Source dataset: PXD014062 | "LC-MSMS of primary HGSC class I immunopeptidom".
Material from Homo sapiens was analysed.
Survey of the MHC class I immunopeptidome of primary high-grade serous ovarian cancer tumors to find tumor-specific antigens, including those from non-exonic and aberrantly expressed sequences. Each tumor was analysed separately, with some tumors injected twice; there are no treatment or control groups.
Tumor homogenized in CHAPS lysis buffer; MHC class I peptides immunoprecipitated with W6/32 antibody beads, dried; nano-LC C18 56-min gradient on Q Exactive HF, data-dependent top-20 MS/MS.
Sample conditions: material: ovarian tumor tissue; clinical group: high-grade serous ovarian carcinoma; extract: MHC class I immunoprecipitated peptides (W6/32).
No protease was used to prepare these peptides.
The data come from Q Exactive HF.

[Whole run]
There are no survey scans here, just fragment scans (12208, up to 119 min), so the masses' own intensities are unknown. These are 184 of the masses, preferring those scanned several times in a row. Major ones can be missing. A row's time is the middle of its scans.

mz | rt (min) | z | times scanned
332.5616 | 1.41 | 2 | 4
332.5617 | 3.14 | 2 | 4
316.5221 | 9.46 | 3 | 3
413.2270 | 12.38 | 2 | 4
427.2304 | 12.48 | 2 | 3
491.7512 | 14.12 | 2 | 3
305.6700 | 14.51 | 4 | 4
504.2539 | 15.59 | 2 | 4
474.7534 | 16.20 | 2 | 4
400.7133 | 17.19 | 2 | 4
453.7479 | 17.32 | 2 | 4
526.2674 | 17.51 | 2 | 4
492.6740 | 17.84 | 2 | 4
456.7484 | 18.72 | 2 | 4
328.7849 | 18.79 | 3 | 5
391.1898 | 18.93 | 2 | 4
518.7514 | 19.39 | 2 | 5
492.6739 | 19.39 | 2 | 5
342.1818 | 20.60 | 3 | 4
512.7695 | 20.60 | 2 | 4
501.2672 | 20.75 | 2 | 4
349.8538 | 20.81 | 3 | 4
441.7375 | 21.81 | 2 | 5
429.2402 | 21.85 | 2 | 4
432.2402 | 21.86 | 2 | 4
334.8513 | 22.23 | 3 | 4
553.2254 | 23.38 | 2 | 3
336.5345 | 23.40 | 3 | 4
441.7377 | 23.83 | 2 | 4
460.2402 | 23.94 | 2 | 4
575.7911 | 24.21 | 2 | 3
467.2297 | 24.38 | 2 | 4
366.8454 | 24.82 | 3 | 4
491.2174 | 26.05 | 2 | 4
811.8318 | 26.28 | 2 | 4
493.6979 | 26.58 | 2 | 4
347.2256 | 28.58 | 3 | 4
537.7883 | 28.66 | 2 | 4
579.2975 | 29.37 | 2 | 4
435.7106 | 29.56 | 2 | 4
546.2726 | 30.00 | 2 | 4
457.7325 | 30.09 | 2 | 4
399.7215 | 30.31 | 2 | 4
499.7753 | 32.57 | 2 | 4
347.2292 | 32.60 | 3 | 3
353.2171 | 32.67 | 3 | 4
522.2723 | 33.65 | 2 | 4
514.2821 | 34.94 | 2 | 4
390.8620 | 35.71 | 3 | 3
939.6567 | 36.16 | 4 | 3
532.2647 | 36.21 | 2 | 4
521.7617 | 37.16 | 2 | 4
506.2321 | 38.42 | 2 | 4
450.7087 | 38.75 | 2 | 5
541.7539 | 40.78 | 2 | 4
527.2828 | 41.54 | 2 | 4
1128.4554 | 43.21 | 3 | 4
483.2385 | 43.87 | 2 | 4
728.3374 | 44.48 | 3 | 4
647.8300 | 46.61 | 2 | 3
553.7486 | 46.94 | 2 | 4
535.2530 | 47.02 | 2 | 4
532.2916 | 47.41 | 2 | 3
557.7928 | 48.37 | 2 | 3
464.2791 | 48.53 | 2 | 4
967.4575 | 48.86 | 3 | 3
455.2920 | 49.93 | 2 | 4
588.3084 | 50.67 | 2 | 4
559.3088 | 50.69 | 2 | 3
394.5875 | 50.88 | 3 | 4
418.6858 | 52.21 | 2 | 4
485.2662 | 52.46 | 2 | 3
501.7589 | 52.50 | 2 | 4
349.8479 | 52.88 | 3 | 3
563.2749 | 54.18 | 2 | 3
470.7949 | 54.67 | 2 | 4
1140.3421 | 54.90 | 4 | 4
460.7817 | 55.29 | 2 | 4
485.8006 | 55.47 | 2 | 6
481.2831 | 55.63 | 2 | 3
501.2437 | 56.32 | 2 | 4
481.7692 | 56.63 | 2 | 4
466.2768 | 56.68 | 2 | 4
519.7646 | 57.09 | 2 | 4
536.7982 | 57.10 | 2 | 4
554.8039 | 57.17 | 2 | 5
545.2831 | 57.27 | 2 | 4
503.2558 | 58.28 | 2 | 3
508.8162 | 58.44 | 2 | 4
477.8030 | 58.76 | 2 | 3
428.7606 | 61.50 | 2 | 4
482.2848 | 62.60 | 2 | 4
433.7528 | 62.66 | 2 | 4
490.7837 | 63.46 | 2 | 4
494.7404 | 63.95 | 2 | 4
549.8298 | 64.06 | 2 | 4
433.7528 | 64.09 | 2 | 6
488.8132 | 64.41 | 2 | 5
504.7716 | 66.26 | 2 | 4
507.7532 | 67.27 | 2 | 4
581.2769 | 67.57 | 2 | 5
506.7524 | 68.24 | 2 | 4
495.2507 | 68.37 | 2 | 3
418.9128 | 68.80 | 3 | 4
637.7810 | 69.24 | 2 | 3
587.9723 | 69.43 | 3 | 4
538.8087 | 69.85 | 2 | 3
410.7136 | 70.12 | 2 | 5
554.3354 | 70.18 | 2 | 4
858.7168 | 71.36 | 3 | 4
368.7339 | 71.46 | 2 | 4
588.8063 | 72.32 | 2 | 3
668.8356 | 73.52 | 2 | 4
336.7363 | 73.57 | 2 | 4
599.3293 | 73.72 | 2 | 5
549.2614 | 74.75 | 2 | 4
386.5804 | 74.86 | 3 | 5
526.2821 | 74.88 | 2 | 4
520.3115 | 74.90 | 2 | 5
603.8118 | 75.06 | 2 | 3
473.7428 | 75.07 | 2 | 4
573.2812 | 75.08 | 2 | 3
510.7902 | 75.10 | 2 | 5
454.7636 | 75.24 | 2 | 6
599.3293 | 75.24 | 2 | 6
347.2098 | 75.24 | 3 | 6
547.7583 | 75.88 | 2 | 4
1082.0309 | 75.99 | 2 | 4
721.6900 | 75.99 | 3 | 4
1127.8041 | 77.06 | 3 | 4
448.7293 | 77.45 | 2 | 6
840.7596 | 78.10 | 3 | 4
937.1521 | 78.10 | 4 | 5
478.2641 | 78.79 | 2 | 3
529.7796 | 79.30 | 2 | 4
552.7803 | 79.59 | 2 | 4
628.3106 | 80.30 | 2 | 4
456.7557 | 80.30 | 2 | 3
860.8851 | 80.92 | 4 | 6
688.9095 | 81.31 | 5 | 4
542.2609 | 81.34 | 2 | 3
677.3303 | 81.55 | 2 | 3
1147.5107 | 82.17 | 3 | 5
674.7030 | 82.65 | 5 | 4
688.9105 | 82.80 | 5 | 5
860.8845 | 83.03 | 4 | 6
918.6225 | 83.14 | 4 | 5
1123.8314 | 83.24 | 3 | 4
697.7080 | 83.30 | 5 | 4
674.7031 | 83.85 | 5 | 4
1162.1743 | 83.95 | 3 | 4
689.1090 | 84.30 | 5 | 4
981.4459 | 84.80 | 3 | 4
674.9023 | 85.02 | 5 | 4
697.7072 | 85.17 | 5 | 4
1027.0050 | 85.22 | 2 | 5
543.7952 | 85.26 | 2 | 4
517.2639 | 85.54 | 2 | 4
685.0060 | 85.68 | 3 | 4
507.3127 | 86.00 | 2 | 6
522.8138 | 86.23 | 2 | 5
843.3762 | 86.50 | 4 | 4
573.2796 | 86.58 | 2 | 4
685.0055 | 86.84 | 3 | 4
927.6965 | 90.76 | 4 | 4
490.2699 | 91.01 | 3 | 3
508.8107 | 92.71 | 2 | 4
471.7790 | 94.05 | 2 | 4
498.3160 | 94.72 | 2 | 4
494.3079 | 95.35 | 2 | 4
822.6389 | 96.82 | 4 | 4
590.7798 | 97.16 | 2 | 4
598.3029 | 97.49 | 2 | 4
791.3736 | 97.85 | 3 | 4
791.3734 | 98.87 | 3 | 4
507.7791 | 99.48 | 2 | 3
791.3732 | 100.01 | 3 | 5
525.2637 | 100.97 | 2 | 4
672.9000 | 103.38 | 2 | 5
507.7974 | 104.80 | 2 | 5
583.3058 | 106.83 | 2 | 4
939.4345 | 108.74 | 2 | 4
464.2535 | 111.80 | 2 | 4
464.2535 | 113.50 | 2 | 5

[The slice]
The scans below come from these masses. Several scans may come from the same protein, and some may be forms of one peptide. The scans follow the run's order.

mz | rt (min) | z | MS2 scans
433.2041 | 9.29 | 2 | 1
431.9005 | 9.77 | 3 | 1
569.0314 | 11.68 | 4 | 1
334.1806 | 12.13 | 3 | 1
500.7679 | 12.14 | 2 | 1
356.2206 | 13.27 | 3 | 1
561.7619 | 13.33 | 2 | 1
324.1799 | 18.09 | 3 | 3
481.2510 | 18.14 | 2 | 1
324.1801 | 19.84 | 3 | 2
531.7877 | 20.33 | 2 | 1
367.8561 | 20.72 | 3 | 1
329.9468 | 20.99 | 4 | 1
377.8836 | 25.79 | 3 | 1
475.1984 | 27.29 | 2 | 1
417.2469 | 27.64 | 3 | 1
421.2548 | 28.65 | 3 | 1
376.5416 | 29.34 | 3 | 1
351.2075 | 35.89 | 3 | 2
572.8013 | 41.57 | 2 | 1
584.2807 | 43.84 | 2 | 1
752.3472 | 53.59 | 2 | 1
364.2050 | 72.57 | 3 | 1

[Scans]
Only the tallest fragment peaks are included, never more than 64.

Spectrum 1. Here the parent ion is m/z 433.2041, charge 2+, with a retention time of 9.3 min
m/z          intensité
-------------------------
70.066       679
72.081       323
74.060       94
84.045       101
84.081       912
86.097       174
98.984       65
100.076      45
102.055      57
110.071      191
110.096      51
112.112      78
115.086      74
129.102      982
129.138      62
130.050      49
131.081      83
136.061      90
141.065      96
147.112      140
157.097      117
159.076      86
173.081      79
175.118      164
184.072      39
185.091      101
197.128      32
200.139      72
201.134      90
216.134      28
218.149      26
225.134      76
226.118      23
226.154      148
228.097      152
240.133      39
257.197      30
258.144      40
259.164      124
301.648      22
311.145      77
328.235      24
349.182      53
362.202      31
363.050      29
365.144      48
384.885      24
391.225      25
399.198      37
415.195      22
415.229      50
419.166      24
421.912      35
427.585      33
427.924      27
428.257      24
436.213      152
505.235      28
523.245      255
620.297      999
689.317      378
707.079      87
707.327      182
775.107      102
Match: GTSPSSSSR
How sure: very strong
Protein: Nuclear pore complex protein Nup93 (NUP93, Q8N1F7)
Ions assigned: Imm-P (70.07) | Imm-T (74.06) | a2 (131.08) | b2-H2O (141.07) | b2 (159.08) | y1 (175.12) | b3-H2O (228.10) | y6-H2O++ (301.65) | y3 (349.18) | y4 (436.21) | y5-H2O (505.24) | y5 (523.25) | y6 (620.30) | y7-H2O (689.32) | y7 (707.33)

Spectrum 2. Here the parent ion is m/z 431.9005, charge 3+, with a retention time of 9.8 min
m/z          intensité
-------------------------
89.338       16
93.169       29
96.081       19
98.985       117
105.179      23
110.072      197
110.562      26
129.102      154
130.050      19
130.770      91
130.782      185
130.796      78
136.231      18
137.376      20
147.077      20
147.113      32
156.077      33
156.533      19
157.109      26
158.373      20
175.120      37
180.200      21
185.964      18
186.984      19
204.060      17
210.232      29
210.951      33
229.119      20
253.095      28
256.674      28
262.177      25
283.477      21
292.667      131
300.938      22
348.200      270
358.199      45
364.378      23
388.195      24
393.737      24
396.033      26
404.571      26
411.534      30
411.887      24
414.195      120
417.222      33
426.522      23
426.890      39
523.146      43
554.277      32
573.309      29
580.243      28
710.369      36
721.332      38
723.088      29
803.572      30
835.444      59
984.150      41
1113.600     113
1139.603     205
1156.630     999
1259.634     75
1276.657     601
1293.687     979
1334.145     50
Match: no confident match

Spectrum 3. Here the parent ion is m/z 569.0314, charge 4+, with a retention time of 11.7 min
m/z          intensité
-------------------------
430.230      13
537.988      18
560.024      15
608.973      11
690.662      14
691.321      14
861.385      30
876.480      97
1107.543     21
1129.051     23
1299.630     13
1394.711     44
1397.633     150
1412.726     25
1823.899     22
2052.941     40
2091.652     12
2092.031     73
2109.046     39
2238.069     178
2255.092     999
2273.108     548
Match: GKMDSRGEHRQDRRERPY
How sure: weak
Protein: RNA-binding protein FUS (FUS, P35637), if the peptide is right
Ions assigned: y6-NH3++ (430.23) | b8 (861.39) | y6 (876.48) | y10-H2O (1394.71) | b12 (1397.63) | y10 (1412.73) | y14-H2O (1823.90) | b17 (2092.03) | precursor (2273.11)

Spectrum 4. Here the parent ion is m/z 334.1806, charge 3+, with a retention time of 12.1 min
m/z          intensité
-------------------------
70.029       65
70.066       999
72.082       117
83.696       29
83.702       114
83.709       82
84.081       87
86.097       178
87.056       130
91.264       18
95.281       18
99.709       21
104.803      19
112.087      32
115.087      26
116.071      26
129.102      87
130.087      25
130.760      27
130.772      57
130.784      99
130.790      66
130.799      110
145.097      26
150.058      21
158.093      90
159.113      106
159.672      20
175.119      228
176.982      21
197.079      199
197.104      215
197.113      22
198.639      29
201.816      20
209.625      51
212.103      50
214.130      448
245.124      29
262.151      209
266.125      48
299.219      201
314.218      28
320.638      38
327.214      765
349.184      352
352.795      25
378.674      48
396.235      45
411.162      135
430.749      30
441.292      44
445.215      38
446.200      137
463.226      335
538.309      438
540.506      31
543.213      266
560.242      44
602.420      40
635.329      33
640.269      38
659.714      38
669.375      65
Match: GRLPNNSSR
How sure: very strong
Protein: Histone-lysine N-methyltransferase EZH2 (EZH2, Q15910)
Ions assigned: Imm-P (70.07) | Imm-L/I (86.10) | Imm-N (87.06) | Imm-R-NH3 (112.09) | y1-NH3 (158.09) | y1 (175.12) | b2-NH3 (197.10) | internal PN (212.10) | b2 (214.13) | y2-NH3 (245.12) | y2 (262.15) | a3 (299.22) | b3 (327.21) | y3 (349.18) | y4-H2O (445.22) | y4-NH3 (446.20) | y4 (463.23) | b5 (538.31) | y5-NH3 (560.24) | b6-NH3 (635.33)

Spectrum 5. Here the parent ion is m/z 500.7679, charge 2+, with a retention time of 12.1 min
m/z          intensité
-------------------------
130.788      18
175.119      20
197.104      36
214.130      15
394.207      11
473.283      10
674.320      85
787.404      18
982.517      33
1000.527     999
Match: GRLPNNSSR
How sure: strong
Protein: Histone-lysine N-methyltransferase EZH2 (EZH2, Q15910)
Ions assigned: y1 (175.12) | b2-NH3 (197.10) | b2 (214.13) | y7++ (394.21) | y6 (674.32) | y7 (787.40) | precursor (1000.53)

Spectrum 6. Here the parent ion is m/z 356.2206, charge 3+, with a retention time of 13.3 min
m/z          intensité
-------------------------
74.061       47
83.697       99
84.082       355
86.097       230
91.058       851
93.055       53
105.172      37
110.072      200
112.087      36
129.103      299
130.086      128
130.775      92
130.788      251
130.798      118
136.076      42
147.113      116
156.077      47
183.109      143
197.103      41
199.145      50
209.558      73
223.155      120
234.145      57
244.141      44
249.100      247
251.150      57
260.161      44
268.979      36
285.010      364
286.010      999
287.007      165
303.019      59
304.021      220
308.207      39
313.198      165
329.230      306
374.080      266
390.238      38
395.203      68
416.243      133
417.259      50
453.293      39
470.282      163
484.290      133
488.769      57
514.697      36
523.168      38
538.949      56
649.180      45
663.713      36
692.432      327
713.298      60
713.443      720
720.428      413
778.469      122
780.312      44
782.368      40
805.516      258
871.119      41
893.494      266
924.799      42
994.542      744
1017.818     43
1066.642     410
Match: GRQKIHISK
How sure: strong
Protein: Ribosomal protein uL16-like (RPL10L, Q96L21) (or a close relative)
Ions assigned: y1++ (74.06) | Imm-K-NH3 (84.08) | Imm-L/I (86.10) | Imm-H (110.07) | Imm-R-NH3 (112.09) | y1-H2O (129.10) | y1-NH3 (130.09) | y1 (147.11) | b2-NH3 (197.10) | y2 (234.15) | b7++ (417.26) | b4 (470.28) | y4 (484.29) | a6 (692.43) | b6 (720.43) | precursor (1066.64)

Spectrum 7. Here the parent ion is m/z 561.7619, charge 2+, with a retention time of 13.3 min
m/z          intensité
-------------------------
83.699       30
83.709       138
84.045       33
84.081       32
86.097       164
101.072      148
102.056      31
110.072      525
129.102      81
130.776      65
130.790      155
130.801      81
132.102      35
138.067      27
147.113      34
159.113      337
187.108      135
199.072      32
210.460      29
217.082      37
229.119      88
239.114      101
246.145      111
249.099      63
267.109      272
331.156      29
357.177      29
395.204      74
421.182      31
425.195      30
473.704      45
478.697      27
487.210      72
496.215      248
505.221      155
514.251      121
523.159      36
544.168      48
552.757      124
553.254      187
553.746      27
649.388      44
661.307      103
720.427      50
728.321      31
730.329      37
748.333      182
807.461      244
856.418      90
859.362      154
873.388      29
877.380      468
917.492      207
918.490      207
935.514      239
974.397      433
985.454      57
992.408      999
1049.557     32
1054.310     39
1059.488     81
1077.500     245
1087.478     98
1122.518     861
Match: HEKHESENL
How sure: very strong
Protein: Collagen alpha-2(VI) chain (COL6A2, P12110)
Ions assigned: Imm-E-H2O (84.05) | Imm-K-NH3 (84.08) | Imm-L/I (86.10) | Imm-E (102.06) | Imm-H (110.07) | y1 (132.10) | internal ES-H2O (199.07) | internal ES (217.08) | y2-NH3 (229.12) | a2 (239.11) | y2 (246.15) | b2-H2O (249.10) | b2 (267.11) | b5++ (331.16) | y3-H2O (357.18) | b3 (395.20) | b8-H2O++ (487.21) | b8++ (496.22) | b4-H2O (514.25) | precursor-H2O++ (552.76) | precursor-NH3++ (553.25) | b5 (661.31) | y6 (728.32) | b6-H2O (730.33) | b6 (748.33) | y7 (856.42) | b7-H2O (859.36) | b7 (877.38) | b8-NH3 (974.40) | y8 (985.45) | precursor (1122.52)
Probable co-eluting peptide: SVQSASSTVKK (2+, m/z 561.31): y1 (147.11) | b2 (187.11) | y6 (649.39) | y7 (720.43) | y8 (807.46) | y9 (935.51)

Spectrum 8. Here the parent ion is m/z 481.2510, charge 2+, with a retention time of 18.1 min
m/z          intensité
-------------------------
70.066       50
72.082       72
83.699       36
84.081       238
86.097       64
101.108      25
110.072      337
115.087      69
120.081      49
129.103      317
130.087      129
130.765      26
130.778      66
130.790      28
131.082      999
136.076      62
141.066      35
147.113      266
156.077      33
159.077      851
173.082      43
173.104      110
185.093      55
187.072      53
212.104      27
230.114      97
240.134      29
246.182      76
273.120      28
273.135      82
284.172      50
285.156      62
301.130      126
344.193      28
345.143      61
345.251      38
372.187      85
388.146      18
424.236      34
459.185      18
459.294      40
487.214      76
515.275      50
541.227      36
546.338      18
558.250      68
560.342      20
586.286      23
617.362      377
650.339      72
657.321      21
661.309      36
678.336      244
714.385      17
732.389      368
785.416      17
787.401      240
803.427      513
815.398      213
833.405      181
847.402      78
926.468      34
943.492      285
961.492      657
Match: SAADGTNVVK
How sure: very strong
Protein: Rab-like protein 2A (RABL2A, Q9UBK7) (or a close relative)
Ions assigned: Imm-V (72.08) | Imm-K-NH3 (84.08) | Imm-K (101.11) | y1-H2O (129.10) | y1-NH3 (130.09) | a2 (131.08) | b2-H2O (141.07) | y1 (147.11) | b2 (159.08) | internal AD (187.07) | b3-H2O (212.10) | b3 (230.11) | y2 (246.18) | internal GTN (273.12) | b4 (345.14) | y3 (345.25) | internal GTNV (372.19) | internal DGTN (388.15) | y4 (459.29) | y5 (560.34) | y6 (617.36) | y7-H2O (714.39) | y7 (732.39) | y8-H2O (785.42) | a9 (787.40) | y8 (803.43) | b9 (815.40) | precursor (961.49)

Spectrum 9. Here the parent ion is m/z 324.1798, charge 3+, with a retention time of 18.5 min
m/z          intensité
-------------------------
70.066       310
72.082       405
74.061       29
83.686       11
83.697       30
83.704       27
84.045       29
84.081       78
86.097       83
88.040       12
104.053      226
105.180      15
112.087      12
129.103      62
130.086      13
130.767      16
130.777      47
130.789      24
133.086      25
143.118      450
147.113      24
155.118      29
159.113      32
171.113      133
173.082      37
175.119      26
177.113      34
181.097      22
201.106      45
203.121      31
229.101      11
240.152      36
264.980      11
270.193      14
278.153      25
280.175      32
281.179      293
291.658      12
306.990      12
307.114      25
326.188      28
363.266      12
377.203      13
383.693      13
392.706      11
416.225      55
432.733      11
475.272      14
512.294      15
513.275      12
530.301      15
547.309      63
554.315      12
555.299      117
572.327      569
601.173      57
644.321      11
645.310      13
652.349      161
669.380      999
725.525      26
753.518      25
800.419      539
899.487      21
Match: AVMPPGRSR
How sure: very strong
Protein: Epidermal growth factor receptor kinase substrate 8-like protein 1 (EPS8L1, Q8TE68)
Ions assigned: Imm-P (70.07) | Imm-V (72.08) | Imm-M (104.05) | Imm-R-NH3 (112.09) | a2 (143.12) | b2 (171.11) | y1 (175.12) | internal MP-CO (201.11) | internal MP (229.10) | y5-NH3++ (278.15) | y6-H2O++ (326.19) | y4 (475.27) | y5-H2O (554.32) | y5-NH3 (555.30) | y5 (572.33) | y6-NH3 (652.35) | y6 (669.38) | y7 (800.42) | y8 (899.49)

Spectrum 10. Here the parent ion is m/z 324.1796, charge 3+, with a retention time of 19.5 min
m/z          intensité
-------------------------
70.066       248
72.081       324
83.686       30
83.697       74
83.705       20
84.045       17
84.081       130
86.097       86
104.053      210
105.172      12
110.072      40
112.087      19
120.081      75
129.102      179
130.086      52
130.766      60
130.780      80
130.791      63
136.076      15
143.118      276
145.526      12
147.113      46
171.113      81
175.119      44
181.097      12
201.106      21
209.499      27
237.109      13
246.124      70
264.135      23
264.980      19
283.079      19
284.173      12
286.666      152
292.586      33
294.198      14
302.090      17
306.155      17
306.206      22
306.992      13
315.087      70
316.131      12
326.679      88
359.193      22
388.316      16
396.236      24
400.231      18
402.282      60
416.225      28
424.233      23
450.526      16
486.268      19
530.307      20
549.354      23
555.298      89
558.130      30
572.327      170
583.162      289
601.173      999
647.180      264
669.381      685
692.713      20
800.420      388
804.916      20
Same precursor as scan 9. Recurring here: that scan's b2, y1, y5, y6 and y7.
Match: AVMPPGRSR
How sure: strong
Protein: Epidermal growth factor receptor kinase substrate 8-like protein 1 (EPS8L1, Q8TE68)
Ions assigned: Imm-P (70.07) | Imm-V (72.08) | Imm-M (104.05) | Imm-R-NH3 (112.09) | a2 (143.12) | b2 (171.11) | y1 (175.12) | y5++ (286.67) | y6-NH3++ (326.68) | y5-NH3 (555.30) | y5 (572.33) | y6 (669.38) | y7 (800.42)

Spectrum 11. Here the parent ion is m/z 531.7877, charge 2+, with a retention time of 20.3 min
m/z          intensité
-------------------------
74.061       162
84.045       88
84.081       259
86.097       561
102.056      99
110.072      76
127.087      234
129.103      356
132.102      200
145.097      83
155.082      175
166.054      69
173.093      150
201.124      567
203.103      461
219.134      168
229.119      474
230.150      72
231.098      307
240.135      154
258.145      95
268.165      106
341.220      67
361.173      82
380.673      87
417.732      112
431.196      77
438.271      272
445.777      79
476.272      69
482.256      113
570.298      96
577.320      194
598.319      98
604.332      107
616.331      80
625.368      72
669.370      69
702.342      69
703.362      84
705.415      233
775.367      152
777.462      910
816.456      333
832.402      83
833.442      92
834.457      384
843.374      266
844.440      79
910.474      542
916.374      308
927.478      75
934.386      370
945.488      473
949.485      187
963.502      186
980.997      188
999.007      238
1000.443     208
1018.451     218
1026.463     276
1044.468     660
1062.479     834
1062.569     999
Match: VEEKTKESL
How sure: very strong
Protein: Prolyl 3-hydroxylase 1 (P3H1, Q32P28)
Ions assigned: Imm-T (74.06) | Imm-E-H2O (84.05) | Imm-K-NH3 (84.08) | Imm-L/I (86.10) | Imm-E (102.06) | y1 (132.10) | a2 (201.12) | y2 (219.13) | b2 (229.12) | y7++ (417.73) | y4 (476.27) | y8++ (482.26) | y5 (577.32) | y6 (705.42) | y7 (834.46) | b7 (844.44) | y8-H2O (945.49) | y8 (963.50) | precursor (1062.57)

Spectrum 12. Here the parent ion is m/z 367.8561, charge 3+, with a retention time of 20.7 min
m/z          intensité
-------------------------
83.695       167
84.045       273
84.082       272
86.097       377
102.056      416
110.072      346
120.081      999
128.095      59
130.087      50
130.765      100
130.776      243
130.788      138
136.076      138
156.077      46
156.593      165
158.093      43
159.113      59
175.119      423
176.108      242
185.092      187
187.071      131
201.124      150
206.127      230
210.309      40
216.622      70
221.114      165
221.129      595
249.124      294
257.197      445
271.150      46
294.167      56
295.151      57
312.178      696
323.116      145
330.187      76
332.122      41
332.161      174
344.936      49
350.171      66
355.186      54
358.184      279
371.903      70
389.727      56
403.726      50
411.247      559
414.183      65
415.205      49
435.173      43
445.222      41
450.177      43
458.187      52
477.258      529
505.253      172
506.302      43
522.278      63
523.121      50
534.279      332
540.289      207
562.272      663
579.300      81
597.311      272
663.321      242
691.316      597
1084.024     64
Match: GRGSFGEVHR
How sure: very strong
Protein: Mitogen-activated protein kinase kinase kinase 14 (MAP3K14, Q99558)
Ions assigned: Imm-E-H2O (84.05) | Imm-E (102.06) | Imm-H (110.07) | Imm-F (120.08) | y2++ (156.59) | y1-NH3 (158.09) | y1 (175.12) | internal GE (187.07) | y3++ (206.13) | b3 (271.15) | y2-H2O (294.17) | y2-NH3 (295.15) | y2 (312.18) | a4 (330.19) | b4 (358.18) | y3 (411.25) | a5 (477.26) | b5 (505.25) | y4-H2O (522.28) | a6 (534.28) | y4 (540.29) | b6 (562.27) | y5-H2O (579.30) | y5 (597.31) | a7 (663.32) | b7 (691.32)

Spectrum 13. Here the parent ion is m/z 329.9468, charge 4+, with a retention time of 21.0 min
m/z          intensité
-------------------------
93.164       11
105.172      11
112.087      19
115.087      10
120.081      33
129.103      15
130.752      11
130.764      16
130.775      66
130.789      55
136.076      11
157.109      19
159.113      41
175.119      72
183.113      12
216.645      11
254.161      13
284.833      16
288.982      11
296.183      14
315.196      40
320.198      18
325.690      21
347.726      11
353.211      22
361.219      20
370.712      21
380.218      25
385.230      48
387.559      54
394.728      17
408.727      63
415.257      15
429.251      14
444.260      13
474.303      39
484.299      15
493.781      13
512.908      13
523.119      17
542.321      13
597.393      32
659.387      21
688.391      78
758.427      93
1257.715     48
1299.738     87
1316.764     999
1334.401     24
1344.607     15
Match: RRFVEQVARR
How sure: very strong
Protein: Collagen alpha-2(VI) chain (COL6A2, P12110)
Ions assigned: Imm-R-NH3 (112.09) | Imm-F (120.08) | b2++ (157.11) | y1 (175.12) | b2-NH3 (296.18) | y5++ (315.20) | precursor-NH3++++ (325.69) | y6-H2O++ (370.71) | y3-NH3 (385.23) | y9+++ (387.56) | b6++ (408.73) | y7++ (429.25) | y4-NH3 (484.30) | b8++ (493.78) | b4-NH3 (542.32) | b5 (688.39) | y6 (758.43) | precursor (1316.76)

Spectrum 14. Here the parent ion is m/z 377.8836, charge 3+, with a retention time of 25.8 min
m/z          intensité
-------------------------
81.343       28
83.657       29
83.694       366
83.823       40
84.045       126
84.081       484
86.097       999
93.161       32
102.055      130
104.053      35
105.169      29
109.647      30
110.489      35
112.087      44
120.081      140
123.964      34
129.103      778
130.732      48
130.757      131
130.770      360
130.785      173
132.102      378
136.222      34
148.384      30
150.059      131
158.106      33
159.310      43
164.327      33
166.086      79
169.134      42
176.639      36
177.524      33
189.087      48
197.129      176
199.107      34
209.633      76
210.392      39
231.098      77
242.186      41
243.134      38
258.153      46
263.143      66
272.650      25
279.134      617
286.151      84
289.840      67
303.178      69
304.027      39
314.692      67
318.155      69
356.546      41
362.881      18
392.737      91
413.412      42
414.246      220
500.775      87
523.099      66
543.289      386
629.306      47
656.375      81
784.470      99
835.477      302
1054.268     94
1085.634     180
Match: REKEIKSEL
How sure: very strong
Protein: DNA-dependent protein kinase catalytic subunit (PRKDC, P78527)
Ions assigned: Imm-E-H2O (84.05) | Imm-K-NH3 (84.08) | Imm-L/I (86.10) | Imm-E (102.06) | Imm-R-NH3 (112.09) | y1 (132.10) | y2-H2O (243.13) | a2 (258.15) | b4-H2O++ (263.14) | b2 (286.15) | b6++ (392.74) | b3 (414.25) | b8++ (500.78) | b4 (543.29) | b5 (656.38) | b6 (784.47)

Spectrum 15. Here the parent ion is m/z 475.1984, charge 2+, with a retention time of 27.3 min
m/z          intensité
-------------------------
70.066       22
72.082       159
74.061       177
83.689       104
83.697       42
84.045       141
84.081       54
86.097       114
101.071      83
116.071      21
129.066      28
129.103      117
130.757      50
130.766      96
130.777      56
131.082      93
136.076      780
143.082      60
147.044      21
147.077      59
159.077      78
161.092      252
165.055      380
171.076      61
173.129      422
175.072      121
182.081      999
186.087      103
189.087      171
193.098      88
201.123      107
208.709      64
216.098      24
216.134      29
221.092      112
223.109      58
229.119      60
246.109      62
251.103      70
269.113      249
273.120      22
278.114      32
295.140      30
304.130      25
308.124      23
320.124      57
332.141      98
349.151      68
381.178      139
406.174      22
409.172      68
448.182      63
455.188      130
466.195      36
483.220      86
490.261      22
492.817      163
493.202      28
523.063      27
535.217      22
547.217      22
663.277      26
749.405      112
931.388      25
Match: TSGYGQSSY
How sure: very strong
Protein: RNA-binding protein FUS (FUS, P35637)
Ions assigned: a1 (74.06) | Imm-Q-NH3 (84.05) | Imm-Q (101.07) | Imm-Y (136.08) | internal SS-CO (147.08) | a2 (161.09) | b2-H2O (171.08) | internal SS (175.07) | y1 (182.08) | internal GQ (186.09) | b2 (189.09) | internal GY-CO (193.10) | internal QS (216.10) | internal GY (221.09) | b3 (246.11) | y2-H2O (251.10) | y2 (269.11) | internal GQS (273.12) | internal GYG (278.11) | internal SGY (308.12) | internal YGQ (349.15) | a4 (381.18) | internal GYGQ (406.17) | b4 (409.17) | b5-H2O (448.18) | b5 (466.20) | b7-H2O (663.28)

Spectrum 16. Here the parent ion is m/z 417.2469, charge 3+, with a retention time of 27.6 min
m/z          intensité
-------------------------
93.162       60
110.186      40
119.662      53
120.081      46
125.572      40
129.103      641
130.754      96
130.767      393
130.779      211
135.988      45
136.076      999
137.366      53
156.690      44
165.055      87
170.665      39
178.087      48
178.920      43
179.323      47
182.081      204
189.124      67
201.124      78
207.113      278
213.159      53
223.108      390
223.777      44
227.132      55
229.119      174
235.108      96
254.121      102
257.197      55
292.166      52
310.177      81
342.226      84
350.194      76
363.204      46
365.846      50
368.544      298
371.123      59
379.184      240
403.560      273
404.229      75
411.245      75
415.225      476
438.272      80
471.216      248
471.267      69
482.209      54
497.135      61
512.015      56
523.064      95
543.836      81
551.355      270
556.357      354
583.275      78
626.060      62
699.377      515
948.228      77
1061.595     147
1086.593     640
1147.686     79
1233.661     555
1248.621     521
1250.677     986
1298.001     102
Match: GRKEIDIKKY
How sure: very strong
Protein: T-complex protein 1 subunit gamma (CCT3, P49368)
Ions assigned: Imm-Y (136.08) | y1 (182.08) | b4-H2O++ (227.13) | y2-H2O (292.17) | y2 (310.18) | b3 (342.23) | b6++ (350.19) | precursor-H2O+++ (411.25) | y3 (438.27) | b4 (471.27) | y4 (551.36) | b6 (699.38)

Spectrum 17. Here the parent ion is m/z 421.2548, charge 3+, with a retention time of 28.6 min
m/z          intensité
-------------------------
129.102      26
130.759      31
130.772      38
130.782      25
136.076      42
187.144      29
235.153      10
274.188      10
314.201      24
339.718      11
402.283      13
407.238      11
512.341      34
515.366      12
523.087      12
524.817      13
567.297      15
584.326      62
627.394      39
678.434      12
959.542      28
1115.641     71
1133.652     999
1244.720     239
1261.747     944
Match: GRVRDYLVRK
How sure: strong
Protein: GTP-binding protein 1 (GTPBP1, O00178)
Ions assigned: y1-H2O (129.10) | Imm-Y (136.08) | b4++ (235.15) | y5++ (339.72) | y3 (402.28) | y4 (515.37) | y8++ (524.82) | b5-NH3 (567.30) | b5 (584.33) | y5 (678.43) | b8 (959.54) | b9 (1115.64) | precursor (1261.75)

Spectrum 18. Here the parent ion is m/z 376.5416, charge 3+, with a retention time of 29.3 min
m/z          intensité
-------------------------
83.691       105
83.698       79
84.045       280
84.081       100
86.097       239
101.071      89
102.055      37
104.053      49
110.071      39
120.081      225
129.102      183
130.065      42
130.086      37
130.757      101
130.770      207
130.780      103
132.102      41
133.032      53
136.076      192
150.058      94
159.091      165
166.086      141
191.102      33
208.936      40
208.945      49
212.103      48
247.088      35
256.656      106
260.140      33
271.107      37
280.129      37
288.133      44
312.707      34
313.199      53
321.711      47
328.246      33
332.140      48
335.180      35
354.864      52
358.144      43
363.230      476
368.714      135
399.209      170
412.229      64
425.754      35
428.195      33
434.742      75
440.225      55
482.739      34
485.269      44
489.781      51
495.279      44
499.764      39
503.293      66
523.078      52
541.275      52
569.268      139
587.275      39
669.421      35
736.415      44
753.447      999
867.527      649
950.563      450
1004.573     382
Match: ARQRIQPQM
How sure: very strong
Protein: Ketosamine-3-kinase (FN3KRP, Q9HA64)
Ions assigned: Imm-Q-NH3 (84.05) | Imm-L/I (86.10) | Imm-Q (101.07) | Imm-M (104.05) | y1 (150.06) | b4++ (256.66) | b5++ (313.20) | y3-NH3 (358.14) | b6-NH3++ (368.71) | b7++ (425.75) | b8++ (489.78) | b4-NH3 (495.28) | b6-NH3 (736.42) | b6 (753.45)

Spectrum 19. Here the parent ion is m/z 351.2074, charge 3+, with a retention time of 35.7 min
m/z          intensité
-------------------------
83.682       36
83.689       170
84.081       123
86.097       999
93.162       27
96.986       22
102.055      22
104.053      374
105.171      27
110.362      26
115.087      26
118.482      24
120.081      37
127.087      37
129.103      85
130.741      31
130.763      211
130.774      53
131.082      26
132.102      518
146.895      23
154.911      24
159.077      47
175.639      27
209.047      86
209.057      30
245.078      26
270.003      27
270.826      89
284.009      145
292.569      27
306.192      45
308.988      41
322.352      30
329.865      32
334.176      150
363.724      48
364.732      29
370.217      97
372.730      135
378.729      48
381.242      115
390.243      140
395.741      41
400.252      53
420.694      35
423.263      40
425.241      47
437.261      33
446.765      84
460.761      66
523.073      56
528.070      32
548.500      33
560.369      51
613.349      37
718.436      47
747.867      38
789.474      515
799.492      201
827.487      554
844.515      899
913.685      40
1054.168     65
Match: KRFKSAAML
How sure: very strong
Protein: Sterol O-acyltransferase 1 (SOAT1, P35610)
Ions assigned: Imm-K-NH3 (84.08) | Imm-L/I (86.10) | Imm-M (104.05) | Imm-F (120.08) | y1 (132.10) | y3 (334.18) | b8++ (460.76) | b4 (560.37) | b6 (718.44) | b7 (789.47)

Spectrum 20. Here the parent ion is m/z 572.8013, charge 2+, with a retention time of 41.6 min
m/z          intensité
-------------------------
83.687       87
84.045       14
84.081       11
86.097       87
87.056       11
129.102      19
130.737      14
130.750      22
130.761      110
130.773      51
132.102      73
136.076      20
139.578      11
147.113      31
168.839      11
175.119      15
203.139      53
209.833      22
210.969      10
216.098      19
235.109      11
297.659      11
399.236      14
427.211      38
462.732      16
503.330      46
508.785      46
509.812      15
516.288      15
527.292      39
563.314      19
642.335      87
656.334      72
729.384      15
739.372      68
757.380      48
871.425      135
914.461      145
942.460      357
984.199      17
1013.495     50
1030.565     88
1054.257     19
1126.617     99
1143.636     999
Match: RELQETNAAL
How sure: very strong
Protein: Cartilage oligomeric matrix protein (COMP, P49747)
Ions assigned: Imm-E-H2O (84.05) | Imm-L/I (86.10) | Imm-N (87.06) | y1 (132.10) | y2 (203.14) | b3 (399.24) | b7-H2O++ (427.21) | b8-H2O++ (462.73) | b4 (527.29) | b5 (656.33) | a6 (729.38) | b6-H2O (739.37) | b6 (757.38) | b7 (871.43) | a8 (914.46) | b8 (942.46) | b9 (1013.50)

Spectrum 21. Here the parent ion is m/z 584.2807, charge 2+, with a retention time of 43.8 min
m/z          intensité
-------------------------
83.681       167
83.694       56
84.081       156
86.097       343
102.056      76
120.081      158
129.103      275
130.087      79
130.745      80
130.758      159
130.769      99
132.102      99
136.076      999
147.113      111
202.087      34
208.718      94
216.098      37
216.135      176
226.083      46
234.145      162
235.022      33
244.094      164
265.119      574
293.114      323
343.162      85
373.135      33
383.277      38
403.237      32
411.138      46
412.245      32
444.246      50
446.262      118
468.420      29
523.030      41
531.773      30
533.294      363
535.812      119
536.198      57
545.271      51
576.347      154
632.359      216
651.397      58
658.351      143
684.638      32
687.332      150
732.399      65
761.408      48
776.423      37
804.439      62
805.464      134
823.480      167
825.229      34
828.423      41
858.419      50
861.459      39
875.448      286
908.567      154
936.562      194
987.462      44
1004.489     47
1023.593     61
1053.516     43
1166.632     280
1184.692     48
Match: YENEVSKEGL
How sure: very strong
Protein: Transcriptional repressor CTCF (CTCF, P49711)
Ions assigned: Imm-K-NH3 (84.08) | Imm-L/I (86.10) | Imm-E (102.06) | y1 (132.10) | Imm-Y (136.08) | internal EN-CO (216.10) | internal SK (216.14) | internal EN-H2O (226.08) | internal EN (244.09) | a2 (265.12) | b2 (293.11) | internal NEV (343.16) | internal ENE (373.14) | internal EVSK (444.25) | y4 (446.26) | y5 (533.29) | b4 (536.20) | y6 (632.36) | y7 (761.41) | y8-NH3 (858.42) | y8 (875.45) | y9-NH3 (987.46) | y9 (1004.49)

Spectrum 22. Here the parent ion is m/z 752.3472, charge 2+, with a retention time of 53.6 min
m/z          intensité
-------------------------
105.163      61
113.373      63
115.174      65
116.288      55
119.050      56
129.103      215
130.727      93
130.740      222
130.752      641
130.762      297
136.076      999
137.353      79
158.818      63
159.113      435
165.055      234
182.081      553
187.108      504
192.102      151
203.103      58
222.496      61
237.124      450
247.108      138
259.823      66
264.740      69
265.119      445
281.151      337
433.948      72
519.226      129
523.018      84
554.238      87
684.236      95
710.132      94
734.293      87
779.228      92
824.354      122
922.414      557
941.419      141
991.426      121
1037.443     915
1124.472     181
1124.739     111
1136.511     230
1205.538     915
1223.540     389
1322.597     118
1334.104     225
Match: YTEEGKDVDVSVY
How sure: very strong
Protein: Transcriptional repressor CTCF (CTCF, P49711)
Ions assigned: Imm-Y (136.08) | internal VS-CO (159.11) | y1 (182.08) | internal VS (187.11) | a2 (237.12) | b2-H2O (247.11) | b2 (265.12) | y2 (281.15) | b9++ (519.23) | b8 (922.41) | b9 (1037.44) | b10 (1136.51) | b11-H2O (1205.54) | b11 (1223.54) | b12 (1322.60)

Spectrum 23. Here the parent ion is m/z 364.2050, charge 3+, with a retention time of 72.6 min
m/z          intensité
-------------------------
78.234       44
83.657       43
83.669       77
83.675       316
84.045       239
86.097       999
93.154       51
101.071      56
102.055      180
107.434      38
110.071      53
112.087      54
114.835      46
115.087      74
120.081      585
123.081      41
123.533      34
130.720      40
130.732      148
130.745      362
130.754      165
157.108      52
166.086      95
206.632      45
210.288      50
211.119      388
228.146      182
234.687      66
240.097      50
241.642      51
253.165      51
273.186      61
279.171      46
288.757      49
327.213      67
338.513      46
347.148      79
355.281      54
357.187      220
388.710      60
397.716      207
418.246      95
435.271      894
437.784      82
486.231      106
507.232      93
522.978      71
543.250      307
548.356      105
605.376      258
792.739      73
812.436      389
Match: AREEGIRLF
How sure: very strong
Protein: Collagen alpha-2(VI) chain (COL6A2, P12110)
Ions assigned: Imm-E-H2O (84.05) | Imm-L/I (86.10) | Imm-E (102.06) | Imm-R-NH3 (112.09) | Imm-F (120.08) | y1 (166.09) | b2-NH3 (211.12) | b2 (228.15) | y2 (279.17) | internal GIR (327.21) | b3 (357.19) | b7-H2O++ (397.72) | y3-NH3 (418.25) | y3 (435.27) | b4 (486.23) | b5 (543.25) | y4 (548.36) | y5 (605.38) | b7 (812.44)

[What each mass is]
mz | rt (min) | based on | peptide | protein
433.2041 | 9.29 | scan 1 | GTSPSSSSR | NUP93
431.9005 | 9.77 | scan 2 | unlabelled | -
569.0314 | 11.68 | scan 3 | GKMDSRGEHRQDRRERPY (uncertain) | FUS, if the peptide is right
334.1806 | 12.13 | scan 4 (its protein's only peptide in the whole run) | GRLPNNSSR | EZH2 (rests on one peptide)
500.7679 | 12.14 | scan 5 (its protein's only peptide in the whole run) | GRLPNNSSR | EZH2 (rests on one peptide)
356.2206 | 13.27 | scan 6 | GRQKIHISK | RPL10L (or a close relative)
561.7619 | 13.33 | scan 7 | HEKHESENL | COL6A2
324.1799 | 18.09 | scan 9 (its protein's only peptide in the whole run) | AVMPPGRSR | EPS8L1 (rests on one peptide)
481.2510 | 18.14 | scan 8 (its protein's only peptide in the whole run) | SAADGTNVVK | RABL2A (or a close relative) (rests on one peptide)
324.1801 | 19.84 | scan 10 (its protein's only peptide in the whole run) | AVMPPGRSR | EPS8L1 (rests on one peptide)
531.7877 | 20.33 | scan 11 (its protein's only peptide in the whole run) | VEEKTKESL | P3H1 (rests on one peptide)
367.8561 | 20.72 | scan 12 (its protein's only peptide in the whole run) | GRGSFGEVHR | MAP3K14 (rests on one peptide)
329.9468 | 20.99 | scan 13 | RRFVEQVARR | COL6A2
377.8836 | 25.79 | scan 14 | REKEIKSEL | PRKDC
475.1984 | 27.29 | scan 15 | TSGYGQSSY | FUS
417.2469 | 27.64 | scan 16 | GRKEIDIKKY | CCT3
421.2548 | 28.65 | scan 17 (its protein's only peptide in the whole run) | GRVRDYLVRK | GTPBP1 (rests on one peptide)
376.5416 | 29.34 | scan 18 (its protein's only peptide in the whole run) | ARQRIQPQM | FN3KRP (rests on one peptide)
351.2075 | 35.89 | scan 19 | KRFKSAAML | SOAT1
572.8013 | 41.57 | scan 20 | RELQETNAAL | COMP
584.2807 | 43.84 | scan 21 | YENEVSKEGL | CTCF
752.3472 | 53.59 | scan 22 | YTEEGKDVDVSVY | CTCF
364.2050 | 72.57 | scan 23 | AREEGIRLF | COL6A2

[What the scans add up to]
- Scans 7, 13 and 23: 3 peptides of Collagen alpha-2(VI) chain (COL6A2, P12110). These scans cover residues 180-188, 764-772 and 853-862 of its 1019 residues.
- Scans 21 and 22: 2 peptides of Transcriptional repressor CTCF (CTCF, P49711). These scans cover residues 138-147 and 214-226 of its 727 residues.